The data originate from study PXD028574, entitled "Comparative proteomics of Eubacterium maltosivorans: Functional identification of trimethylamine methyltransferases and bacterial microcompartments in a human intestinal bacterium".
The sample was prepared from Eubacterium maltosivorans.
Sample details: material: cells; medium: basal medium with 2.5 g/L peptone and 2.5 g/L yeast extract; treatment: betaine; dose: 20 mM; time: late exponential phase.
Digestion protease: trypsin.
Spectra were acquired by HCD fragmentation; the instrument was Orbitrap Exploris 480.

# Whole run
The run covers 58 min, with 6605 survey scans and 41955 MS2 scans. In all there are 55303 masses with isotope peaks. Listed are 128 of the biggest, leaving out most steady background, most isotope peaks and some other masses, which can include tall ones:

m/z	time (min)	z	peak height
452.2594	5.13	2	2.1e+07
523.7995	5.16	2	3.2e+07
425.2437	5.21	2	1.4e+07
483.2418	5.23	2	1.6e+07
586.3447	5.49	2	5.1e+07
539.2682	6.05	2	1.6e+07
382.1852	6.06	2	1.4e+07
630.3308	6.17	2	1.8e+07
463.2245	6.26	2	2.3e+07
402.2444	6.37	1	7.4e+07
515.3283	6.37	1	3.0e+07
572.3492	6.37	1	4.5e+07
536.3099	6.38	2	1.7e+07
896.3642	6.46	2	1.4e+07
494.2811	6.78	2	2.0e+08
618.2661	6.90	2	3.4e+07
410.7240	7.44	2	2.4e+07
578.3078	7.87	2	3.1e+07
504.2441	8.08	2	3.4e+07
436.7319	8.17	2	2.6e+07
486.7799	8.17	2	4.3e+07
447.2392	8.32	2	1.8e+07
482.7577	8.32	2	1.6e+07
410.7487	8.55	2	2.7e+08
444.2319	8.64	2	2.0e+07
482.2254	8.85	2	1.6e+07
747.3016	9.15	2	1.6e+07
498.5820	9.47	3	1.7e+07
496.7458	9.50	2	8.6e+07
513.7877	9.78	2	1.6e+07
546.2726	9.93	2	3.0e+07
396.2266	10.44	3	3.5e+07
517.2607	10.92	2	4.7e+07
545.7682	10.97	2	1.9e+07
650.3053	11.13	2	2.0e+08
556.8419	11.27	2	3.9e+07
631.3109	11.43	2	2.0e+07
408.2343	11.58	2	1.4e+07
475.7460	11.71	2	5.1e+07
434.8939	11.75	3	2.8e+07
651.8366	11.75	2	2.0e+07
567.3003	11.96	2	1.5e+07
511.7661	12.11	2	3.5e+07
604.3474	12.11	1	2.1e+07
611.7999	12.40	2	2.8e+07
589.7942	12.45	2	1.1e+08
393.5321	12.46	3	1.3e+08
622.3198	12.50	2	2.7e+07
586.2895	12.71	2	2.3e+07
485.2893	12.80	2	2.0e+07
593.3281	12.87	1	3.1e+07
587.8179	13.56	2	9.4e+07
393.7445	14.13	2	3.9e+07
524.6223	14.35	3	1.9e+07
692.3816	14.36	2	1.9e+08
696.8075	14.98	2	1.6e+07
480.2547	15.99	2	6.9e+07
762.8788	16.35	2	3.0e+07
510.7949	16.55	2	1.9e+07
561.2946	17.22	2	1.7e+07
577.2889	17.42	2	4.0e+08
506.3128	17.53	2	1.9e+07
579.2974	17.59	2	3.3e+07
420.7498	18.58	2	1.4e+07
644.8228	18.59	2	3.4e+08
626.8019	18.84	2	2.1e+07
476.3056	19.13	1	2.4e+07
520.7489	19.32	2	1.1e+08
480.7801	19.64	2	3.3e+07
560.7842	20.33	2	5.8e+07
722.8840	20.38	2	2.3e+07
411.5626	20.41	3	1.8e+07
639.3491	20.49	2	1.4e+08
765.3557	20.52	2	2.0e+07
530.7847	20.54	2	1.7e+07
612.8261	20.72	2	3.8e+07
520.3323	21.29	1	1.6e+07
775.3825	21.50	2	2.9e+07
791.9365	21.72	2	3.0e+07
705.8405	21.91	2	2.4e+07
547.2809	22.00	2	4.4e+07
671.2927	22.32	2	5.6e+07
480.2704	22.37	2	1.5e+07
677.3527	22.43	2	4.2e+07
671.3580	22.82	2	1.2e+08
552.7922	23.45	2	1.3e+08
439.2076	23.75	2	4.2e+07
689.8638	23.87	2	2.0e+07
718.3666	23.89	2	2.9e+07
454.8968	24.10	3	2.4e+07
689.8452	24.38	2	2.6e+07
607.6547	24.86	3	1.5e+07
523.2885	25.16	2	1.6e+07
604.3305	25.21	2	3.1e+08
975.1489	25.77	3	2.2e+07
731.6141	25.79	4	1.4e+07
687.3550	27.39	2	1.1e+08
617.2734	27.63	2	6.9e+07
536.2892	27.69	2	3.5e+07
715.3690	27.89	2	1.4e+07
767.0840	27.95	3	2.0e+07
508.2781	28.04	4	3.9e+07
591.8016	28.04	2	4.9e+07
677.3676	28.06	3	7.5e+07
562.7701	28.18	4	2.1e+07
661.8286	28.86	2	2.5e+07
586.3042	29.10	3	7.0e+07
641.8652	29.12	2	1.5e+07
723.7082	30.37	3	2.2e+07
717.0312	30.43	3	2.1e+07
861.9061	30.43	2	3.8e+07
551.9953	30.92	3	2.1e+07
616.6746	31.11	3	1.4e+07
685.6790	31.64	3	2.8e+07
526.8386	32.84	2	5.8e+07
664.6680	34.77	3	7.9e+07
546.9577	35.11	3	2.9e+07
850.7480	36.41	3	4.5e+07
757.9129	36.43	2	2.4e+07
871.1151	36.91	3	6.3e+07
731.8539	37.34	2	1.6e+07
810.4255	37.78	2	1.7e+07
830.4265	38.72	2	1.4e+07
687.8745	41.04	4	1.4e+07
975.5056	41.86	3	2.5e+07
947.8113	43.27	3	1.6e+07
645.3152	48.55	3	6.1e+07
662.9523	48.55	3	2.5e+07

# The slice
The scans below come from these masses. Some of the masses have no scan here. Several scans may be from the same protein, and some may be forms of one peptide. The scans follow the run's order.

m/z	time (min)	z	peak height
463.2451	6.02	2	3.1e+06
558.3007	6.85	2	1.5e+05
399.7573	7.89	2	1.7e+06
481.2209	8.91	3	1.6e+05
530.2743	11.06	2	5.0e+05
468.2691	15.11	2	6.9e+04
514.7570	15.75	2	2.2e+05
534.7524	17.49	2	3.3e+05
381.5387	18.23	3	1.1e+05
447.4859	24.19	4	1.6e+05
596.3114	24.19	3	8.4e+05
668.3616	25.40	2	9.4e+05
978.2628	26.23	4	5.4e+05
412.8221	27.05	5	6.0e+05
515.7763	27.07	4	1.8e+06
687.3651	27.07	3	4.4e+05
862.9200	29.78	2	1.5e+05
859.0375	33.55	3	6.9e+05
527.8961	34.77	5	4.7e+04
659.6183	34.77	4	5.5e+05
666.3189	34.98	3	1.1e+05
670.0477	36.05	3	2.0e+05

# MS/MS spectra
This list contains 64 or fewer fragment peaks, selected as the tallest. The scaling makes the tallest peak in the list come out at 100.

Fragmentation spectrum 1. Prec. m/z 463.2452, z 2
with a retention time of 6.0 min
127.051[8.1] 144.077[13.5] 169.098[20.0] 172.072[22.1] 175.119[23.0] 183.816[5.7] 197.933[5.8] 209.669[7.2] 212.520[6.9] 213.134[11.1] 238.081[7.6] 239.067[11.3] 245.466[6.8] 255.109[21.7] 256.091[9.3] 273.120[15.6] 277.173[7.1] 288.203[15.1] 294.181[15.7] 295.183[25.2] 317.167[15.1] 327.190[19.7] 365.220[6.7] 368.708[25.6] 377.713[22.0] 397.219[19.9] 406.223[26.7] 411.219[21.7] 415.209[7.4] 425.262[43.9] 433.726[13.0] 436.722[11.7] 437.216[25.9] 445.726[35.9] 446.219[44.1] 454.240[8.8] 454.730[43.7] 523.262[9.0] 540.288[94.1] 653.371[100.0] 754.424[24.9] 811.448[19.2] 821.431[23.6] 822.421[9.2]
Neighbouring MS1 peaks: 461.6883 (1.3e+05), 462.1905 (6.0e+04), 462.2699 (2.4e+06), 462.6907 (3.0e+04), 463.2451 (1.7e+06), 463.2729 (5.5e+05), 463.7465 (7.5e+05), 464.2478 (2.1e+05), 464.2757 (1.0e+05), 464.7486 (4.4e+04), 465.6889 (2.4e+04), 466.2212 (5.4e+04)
Fragment assignments: 653.37 (y(5)), 540.29 (y(4)), 425.26 (y(3)), 454.73 (parent-NH3^2+), 406.22 (y(7)^2+), 368.71 (y(6)-H2O^2+), 754.42 (y(6)), 175.12 (y(1)), 172.07 (b(2)), 377.71 (y(6)^2+), 255.11 (b(3)-H2O), 397.22 (y(7)-H2O^2+), 327.19 (y(5)^2+), 811.45 (y(7)), 273.12 (b(3)), 288.20 (y(2)), 144.08 (a(2)), 256.09 (b(3)-NH3), 523.26 (y(4)-NH3), 454.24 (parent-H2O^2+)
Candidate peptides:
* NGTIDHIR - 99%

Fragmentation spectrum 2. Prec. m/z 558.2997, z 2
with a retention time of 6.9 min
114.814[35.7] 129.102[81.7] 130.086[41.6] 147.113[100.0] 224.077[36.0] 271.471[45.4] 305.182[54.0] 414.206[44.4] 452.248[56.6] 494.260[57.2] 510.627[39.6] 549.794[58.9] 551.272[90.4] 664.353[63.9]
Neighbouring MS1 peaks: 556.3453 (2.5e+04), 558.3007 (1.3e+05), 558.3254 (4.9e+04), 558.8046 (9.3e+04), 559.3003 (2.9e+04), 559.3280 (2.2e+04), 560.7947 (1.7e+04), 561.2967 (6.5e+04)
Fragment assignments: 147.11 (y(1)), 551.27 (b(5)), 129.10 (y(1)-H2O), 664.35 (b(6)), 549.79 (parent-NH3^2+), 452.25 (y(4)), 305.18 (y(3)), 414.21 (b(4)), 130.09 (y(1)-NH3)
Candidate peptides:
* AADRHIFGTK - 99%

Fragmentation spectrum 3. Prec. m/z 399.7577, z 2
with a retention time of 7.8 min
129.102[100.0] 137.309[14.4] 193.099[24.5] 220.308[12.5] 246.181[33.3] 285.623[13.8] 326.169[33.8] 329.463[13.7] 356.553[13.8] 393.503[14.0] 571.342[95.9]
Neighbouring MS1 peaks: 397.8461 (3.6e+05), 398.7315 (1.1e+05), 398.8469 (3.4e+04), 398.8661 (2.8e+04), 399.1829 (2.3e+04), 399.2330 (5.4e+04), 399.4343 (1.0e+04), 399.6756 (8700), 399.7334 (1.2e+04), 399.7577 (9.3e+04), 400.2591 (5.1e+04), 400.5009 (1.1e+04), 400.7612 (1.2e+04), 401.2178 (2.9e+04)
Fragment assignments: 129.10 (y(1)-H2O), 571.34 (y(5)), 326.17 (int. PLD), 246.18 (y(2))
Candidate peptides:
* KVPLDVK - 90%

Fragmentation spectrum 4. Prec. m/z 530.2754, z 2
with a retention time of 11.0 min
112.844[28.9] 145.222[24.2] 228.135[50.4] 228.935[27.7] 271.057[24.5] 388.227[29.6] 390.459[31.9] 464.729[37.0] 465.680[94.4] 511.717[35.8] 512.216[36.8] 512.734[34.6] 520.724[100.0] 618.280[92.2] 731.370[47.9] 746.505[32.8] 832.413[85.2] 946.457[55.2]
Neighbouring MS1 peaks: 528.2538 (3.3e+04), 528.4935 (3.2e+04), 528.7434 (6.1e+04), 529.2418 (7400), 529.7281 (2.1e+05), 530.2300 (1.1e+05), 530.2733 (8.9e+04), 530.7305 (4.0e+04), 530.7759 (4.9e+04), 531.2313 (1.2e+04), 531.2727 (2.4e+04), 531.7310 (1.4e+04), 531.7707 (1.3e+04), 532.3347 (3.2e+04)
Fragment assignments: 618.28 (y(5)), 832.41 (y(7)), 946.46 (y(8)), 228.14 (b(2)), 731.37 (y(6)), 464.73 (y(8)-H2O^2+), 388.23 (y(3))
Candidate peptides:
* LNTLDDNVR - 99%

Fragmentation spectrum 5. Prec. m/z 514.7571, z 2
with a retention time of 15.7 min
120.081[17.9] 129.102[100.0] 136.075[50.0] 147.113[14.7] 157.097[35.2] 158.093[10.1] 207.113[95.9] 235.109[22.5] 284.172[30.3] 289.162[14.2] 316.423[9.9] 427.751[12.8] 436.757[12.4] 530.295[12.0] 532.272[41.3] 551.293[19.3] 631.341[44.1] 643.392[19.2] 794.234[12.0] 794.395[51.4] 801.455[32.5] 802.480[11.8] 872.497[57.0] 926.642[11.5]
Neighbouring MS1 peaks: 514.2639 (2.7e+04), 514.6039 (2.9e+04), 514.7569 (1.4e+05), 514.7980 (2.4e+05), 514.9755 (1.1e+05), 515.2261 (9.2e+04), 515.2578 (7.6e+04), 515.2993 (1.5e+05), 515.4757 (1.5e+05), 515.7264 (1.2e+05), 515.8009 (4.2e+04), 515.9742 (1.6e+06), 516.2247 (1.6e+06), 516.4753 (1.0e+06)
Fragment assignments: 129.10 (y(1)-H2O), 207.11 (a(2)), 136.08 (imm(Y)), 631.34 (y(6)), 532.27 (y(5)), 157.10 (int. VG), 235.11 (b(2)), 120.08 (imm(F)), 147.11 (y(1))
Candidate peptides:
* SFYVGDNVK - 99%

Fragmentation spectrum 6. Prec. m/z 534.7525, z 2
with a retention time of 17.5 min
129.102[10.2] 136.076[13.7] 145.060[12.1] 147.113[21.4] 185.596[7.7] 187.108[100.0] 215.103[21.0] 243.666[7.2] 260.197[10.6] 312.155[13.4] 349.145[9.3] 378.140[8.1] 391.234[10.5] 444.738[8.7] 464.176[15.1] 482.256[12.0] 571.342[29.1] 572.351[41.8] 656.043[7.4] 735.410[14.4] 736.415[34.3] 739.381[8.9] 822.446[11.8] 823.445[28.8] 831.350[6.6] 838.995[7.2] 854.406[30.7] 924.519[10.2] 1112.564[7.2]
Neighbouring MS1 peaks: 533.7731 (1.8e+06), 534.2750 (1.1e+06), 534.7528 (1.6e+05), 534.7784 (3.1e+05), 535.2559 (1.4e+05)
Fragment assignments: 187.11 (a(2)), 854.41 (y(7)), 147.11 (y(1)), 215.10 (b(2)), 464.18 (int. DNAY), 136.08 (imm(Y)), 260.20 (y(2)), 391.23 (y(3)), 129.10 (y(1)-H2O), 739.38 (y(6))
Candidate peptides:
* DVDNAYMIK - 85%

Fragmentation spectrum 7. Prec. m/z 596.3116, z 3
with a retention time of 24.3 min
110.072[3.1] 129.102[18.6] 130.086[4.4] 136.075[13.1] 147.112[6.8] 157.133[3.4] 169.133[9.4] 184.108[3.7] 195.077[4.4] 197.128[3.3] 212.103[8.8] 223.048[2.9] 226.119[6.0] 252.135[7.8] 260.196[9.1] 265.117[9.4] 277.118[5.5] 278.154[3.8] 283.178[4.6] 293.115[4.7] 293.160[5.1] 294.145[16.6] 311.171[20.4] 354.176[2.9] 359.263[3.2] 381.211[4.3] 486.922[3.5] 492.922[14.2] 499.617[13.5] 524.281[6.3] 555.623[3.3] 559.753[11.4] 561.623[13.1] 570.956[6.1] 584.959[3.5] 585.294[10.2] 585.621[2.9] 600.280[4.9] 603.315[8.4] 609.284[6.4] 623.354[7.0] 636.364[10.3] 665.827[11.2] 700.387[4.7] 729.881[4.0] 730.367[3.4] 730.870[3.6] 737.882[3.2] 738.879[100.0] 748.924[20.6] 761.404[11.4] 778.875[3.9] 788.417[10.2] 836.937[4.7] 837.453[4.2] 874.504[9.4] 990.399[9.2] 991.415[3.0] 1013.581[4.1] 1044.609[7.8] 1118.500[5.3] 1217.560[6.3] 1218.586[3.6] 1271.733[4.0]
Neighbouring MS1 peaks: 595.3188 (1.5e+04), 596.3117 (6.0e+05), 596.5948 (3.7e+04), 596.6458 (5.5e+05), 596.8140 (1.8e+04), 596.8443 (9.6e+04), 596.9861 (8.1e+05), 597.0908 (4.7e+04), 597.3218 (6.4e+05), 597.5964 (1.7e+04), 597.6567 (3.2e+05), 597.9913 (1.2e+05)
Fragment assignments: 738.88 (y(12)^2+), 311.17 (b(3)), 129.10 (y(1)-H2O), 294.15 (b(3)-NH3), 492.92 (y(12)^3+), 788.42 (y(13)^2+), 260.20 (y(2)), 212.10 (b(2)), 147.11 (y(1)), 293.16 (b(3)-H2O), 836.94 (y(14)^2+), 283.18 (a(3)), 195.08 (b(2)-NH3), 130.09 (y(1)-NH3), 729.88 (y(12)-H2O^2+), 184.11 (a(2)), 730.87 (y(12)-NH3^2+ isotope), 730.37 (y(12)-NH3^2+), 359.26 (y(3))
Candidate peptides:
* NPVPMTREEMDKVLK - 90%

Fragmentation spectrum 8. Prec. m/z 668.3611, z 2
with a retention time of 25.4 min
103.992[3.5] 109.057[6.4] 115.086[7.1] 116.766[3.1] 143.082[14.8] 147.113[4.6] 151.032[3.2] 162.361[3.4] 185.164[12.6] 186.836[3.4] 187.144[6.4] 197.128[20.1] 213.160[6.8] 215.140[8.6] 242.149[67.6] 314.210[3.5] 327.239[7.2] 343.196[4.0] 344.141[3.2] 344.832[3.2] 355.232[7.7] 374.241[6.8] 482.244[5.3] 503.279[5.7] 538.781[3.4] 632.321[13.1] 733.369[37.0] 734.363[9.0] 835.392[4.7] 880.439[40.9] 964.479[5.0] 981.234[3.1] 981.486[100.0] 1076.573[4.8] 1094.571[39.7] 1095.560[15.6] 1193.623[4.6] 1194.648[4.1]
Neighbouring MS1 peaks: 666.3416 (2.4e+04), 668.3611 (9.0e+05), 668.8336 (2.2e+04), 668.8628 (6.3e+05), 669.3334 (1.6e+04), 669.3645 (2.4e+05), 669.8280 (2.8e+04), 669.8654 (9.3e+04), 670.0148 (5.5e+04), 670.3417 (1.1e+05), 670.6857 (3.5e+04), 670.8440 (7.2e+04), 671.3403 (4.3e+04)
Fragment assignments: 981.49 (y(8)), 242.15 (b(3)), 880.44 (y(7)), 1094.57 (y(9)), 733.37 (y(6)), 197.13 (int. IT-H2O), 143.08 (b(2)), 632.32 (y(5)), 185.16 (int. VI-CO), 215.14 (int. IT), 355.23 (b(4)), 327.24 (a(4)), 115.09 (a(2)), 374.24 (y(3)), 213.16 (int. VI), 187.14 (int. IT-CO), 503.28 (y(4)), 482.24 (y(8)-H2O^2+), 1076.57 (y(9)-H2O), 147.11 (y(1)), 1193.62 (y(10)), 538.78 (y(9)-H2O^2+)
Candidate peptides:
* AAVITFTEENIK - 99%

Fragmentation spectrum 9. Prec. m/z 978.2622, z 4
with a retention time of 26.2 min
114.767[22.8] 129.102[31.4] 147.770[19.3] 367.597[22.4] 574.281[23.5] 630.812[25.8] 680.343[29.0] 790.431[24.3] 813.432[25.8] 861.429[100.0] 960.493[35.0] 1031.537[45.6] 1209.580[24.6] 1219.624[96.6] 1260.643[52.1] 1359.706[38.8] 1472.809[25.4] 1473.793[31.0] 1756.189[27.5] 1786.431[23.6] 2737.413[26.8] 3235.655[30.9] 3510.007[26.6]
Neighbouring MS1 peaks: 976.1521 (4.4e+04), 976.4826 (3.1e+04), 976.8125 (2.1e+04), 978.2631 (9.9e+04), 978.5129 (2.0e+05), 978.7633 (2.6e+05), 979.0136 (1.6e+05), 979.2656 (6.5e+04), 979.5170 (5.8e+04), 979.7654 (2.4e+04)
Fragment assignments: 861.43 (y(9)), 1219.62 (y(25)^2+), 1260.64 (b(12)), 1031.54 (y(11)), 1359.71 (b(13)), 960.49 (y(10)), 129.10 (y(1)-H2O), 680.34 (b(13)^2+), 813.43 (y(25)^3+), 630.81 (b(12)^2+), 1472.81 (b(14)), 574.28 (b(11)^2+)
Candidate peptides:
* VKEEEVTTSSGIVLPGSAQEKPQQGTVVAVGSGEIVDGK - 60%

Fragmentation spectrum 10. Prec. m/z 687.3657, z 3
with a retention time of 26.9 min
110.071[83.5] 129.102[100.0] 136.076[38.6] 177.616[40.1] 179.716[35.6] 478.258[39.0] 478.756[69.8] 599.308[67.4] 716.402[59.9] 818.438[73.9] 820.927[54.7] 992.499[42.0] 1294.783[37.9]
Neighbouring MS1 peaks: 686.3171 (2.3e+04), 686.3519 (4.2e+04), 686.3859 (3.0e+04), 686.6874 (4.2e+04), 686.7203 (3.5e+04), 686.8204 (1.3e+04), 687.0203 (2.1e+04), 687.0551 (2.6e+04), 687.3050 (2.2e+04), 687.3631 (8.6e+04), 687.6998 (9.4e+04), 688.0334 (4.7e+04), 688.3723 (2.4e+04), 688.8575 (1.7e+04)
Fragment assignments: 129.10 (y(1)-H2O), 110.07 (imm(H)), 818.44 (b(8)), 599.31 (b(11)^2+), 716.40 (y(6)), 820.93 (y(14)^2+), 992.50 (y(8)), 478.26 (b(9)^2+), 136.08 (imm(Y))
Candidate peptides:
* AGYKDGILHLEFPKNETK - 90%

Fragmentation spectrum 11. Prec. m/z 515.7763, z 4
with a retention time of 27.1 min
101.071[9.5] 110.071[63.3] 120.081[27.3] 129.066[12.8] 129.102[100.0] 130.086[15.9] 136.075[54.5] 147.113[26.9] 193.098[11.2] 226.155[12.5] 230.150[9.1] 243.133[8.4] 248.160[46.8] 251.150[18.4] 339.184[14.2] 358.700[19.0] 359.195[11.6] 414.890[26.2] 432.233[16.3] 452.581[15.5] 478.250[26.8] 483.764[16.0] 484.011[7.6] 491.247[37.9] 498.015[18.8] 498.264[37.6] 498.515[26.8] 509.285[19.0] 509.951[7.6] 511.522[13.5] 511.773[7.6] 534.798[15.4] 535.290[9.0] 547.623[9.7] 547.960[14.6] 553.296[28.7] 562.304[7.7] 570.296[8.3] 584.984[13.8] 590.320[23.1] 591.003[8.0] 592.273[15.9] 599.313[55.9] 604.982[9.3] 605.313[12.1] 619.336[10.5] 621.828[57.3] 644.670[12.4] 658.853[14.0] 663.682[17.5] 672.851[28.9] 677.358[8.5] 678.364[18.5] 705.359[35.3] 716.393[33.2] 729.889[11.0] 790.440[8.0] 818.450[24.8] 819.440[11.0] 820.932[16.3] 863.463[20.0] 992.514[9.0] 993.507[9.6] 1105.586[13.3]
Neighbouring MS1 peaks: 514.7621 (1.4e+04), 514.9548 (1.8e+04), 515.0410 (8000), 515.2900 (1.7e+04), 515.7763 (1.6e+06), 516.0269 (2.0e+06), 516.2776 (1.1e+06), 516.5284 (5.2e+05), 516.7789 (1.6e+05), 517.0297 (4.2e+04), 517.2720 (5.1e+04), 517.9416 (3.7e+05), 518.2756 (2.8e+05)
The same neutral mass as scan 10, in a different charge state and at about the same time. The peaks in common include scan 10's b(8), b(9)^2+, b(11)^2+, y(6), y(8) and y(14)^2+.
Fragment assignments: 129.10 (y(1)-H2O), 110.07 (imm(H)), 621.83 (y(10)^2+), 599.31 (b(11)^2+), 136.08 (imm(Y)), 248.16 (y(2)), 491.25 (y(4)), 498.26 (y(17)^4+ isotope), 705.36 (b(7)), 716.39 (y(6)), 672.85 (b(12)^2+), 553.30 (y(9)^2+), 120.08 (imm(F)), 147.11 (y(1)), 478.25 (b(9)^2+), 498.52 (y(17)^4+ 2nd isotope), 414.89 (y(10)^3+), 818.45 (b(8)), 590.32 (y(15)^3+), 863.46 (y(7)), 509.29 (y(13)^3+), 358.70 (y(6)^2+), 498.02 (y(17)^4+), 678.36 (y(11)^2+), 251.15 (int. LH), 663.68 (y(17)^3+), 820.93 (y(14)^2+), 432.23 (y(7)^2+), 483.76 (y(16)^4+), 130.09 (y(1)-NH3), 592.27 (b(6)), 452.58 (y(11)^3+), 534.80 (b(10)^2+), 547.96 (y(14)^3+ isotope), 511.52 (parent-NH3^4+), 1105.59 (y(9)), 129.07 (b(2)), 226.16 (int. PK), 644.67 (y(16)^3+), 605.31 (b(16)^3+ isotope), 359.20 (y(3)-H2O), 619.34 (y(5)), 547.62 (y(14)^3+), 101.07 (a(2)), 604.98 (b(16)^3+), 230.15 (y(2)-H2O), 992.51 (y(8)), 677.36 (a(7)), 243.13 (int. LE), 790.44 (a(8)), 484.01 (y(16)^4+ isotope), 511.77 (parent-NH3^4+ isotope)
Candidate peptides:
* AGYKDGILHLEFPKNETK - 99%

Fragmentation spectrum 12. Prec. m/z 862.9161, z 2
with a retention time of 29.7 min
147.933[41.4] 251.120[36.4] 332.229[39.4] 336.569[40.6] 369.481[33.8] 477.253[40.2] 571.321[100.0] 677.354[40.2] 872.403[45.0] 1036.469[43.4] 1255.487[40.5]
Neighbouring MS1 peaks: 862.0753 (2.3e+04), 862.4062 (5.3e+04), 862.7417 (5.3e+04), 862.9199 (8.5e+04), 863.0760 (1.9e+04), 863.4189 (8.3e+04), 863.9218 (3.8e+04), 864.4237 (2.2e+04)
Fragment assignments: 571.32 (y(5)), 872.40 (y(8)), 477.25 (b(4))
Candidate peptides:
* VVMFVNYADDPVAER - 60%

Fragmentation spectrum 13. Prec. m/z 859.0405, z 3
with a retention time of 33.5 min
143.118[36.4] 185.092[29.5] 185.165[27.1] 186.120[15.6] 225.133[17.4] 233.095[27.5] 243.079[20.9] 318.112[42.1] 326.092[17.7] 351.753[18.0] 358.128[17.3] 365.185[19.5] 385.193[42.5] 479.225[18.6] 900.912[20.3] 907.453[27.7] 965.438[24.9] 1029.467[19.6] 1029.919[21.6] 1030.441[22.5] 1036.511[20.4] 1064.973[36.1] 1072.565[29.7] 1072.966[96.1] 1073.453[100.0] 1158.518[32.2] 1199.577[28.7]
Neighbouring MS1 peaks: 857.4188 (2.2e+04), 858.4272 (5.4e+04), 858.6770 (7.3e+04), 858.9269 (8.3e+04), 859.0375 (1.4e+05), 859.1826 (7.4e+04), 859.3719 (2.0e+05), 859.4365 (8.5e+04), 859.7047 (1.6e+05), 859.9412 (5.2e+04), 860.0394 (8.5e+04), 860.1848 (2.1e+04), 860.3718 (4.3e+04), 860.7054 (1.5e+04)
Fragment assignments: 1072.97 (y(18)^2+), 318.11 (b(3)), 1199.58 (y(10)), 907.45 (y(8)), 233.10 (a(2)), 243.08 (b(2)-H2O), 1036.51 (y(9)), 365.19 (y(3)), 479.23 (y(4))
Candidate peptides:
* EMGISEEDFNSHYESLLDNSMK - 90%

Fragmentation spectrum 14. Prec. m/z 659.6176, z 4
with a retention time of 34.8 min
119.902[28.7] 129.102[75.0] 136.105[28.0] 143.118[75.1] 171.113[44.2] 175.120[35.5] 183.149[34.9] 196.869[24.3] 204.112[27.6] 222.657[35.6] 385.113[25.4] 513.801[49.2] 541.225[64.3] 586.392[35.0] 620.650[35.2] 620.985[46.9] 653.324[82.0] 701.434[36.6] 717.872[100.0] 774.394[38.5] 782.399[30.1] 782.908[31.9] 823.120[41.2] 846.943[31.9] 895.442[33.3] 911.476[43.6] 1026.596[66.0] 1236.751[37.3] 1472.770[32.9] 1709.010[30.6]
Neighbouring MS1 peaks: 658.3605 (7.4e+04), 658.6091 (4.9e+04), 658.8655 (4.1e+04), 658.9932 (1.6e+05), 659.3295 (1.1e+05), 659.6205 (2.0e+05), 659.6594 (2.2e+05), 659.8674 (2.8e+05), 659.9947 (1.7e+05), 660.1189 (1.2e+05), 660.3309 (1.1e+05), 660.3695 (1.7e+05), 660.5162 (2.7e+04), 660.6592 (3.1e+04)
Fragment assignments: 143.12 (a(2)), 1026.60 (y(9)), 513.80 (y(9)^2+), 171.11 (b(2)), 911.48 (b(17)^2+), 701.43 (y(6)), 175.12 (y(1))
Candidate peptides:
* GLAEEKDGVQLMKPIPDLDGLLKR - 90%

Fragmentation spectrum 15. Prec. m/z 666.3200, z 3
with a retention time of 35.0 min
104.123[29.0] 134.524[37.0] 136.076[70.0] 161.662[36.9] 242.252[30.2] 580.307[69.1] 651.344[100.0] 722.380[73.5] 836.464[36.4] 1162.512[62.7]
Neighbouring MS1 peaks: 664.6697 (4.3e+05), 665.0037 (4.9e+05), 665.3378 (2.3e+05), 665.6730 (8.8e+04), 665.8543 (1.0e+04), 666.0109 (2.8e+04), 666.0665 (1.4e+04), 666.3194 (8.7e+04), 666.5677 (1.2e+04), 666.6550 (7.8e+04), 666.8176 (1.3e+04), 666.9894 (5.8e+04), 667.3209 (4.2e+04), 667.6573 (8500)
Fragment assignments: 651.34 (y(5)), 722.38 (y(6)), 136.08 (imm(Y)), 580.31 (y(4))
Candidate peptides:
* KGYPGYMYSDLAALYER - 60%

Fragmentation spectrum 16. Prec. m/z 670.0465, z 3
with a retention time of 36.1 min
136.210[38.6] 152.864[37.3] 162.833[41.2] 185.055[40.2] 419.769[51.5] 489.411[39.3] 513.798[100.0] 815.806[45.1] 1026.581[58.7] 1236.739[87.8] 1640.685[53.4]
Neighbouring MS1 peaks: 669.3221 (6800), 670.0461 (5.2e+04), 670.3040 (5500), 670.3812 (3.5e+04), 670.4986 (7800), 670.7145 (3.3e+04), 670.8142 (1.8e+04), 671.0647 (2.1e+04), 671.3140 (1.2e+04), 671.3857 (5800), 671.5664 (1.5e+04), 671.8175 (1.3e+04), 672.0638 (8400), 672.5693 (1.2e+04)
Fragment assignments: 513.80 (y(9)^2+), 1236.74 (y(11)), 1026.58 (y(9))
Candidate peptides:
* DGVQLMKPIPDLDGLLKR - 60%

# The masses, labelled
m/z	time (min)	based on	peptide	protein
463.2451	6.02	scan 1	NGTIDHIR	Alcohol dehydrogenase (A0A4P9CBM2)
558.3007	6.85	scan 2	AADRHIFGTK	fructose-bisphosphate aldolase (A0A4P9CCH4)
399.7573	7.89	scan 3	KVPLDVK	groES
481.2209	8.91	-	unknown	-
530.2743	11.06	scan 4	LNTLDDNVR	fructose-bisphosphate aldolase (A0A4P9CCH4)
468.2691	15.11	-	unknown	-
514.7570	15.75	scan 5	SFYVGDNVK	Hsp20/alpha crystallin family protein (A0A4P9CAI0)
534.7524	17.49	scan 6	DVDNAYMIK	KRT2 of Homo sapiens (or a close relative), a contaminant
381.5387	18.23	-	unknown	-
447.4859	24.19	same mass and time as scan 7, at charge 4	NPVPMTREEMDKVLK	Alcohol dehydrogenase (A0A4P9CBM2)
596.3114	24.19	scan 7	NPVPMTREEMDKVLK	Alcohol dehydrogenase (A0A4P9CBM2)
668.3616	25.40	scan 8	AAVITFTEENIK	Alcohol dehydrogenase (A0A4P9CBM2)
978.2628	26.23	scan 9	VKEEEVTTSSGIVLPGSAQEKPQQGTVVAVGSGEIVDGK (uncertain)	groES, if the peptide is right
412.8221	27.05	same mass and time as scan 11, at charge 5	AGYKDGILHLEFPKNETK	Hsp20/alpha crystallin family protein (A0A4P9CAI0)
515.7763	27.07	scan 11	AGYKDGILHLEFPKNETK	Hsp20/alpha crystallin family protein (A0A4P9CAI0)
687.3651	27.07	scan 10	AGYKDGILHLEFPKNETK	Hsp20/alpha crystallin family protein (A0A4P9CAI0)
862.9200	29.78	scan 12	VVMFVNYADDPVAER (uncertain)	atpB, if the peptide is right
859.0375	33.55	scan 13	EMGISEEDFNSHYESLLDNSMK	Alcohol dehydrogenase (A0A4P9CBM2)
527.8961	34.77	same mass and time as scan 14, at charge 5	GLAEEKDGVQLMKPIPDLDGLLKR	fructose-bisphosphate aldolase (A0A4P9CCH4)
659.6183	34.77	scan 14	GLAEEKDGVQLMKPIPDLDGLLKR	fructose-bisphosphate aldolase (A0A4P9CCH4)
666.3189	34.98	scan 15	KGYPGYMYSDLAALYER (uncertain)	atpB, if the peptide is right
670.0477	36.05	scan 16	DGVQLMKPIPDLDGLLKR (uncertain)	fructose-bisphosphate aldolase (A0A4P9CCH4), if the peptide is right

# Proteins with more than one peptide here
- Scans 1, 7, 8 and 13: 4 peptides of Alcohol dehydrogenase (CPZ25_017555, A0A4P9CBM2). These scans cover residues 41-48, 147-158, 329-350 and 356-370 of its 379 residues.
- Scans 2, 4 and 14: 3 peptides of fructose-bisphosphate aldolase (CPZ25_019360, A0A4P9CCH4). These scans cover residues 106-139 and 201-209 of its 295 residues. Scan 16 may belong here too.
- Scans 5, 10 and 11: 2 peptides of Hsp20/alpha crystallin family protein (CPZ25_011040, A0A4P9CAI0). These scans cover residues 98-106 and 112-129 of its 140 residues.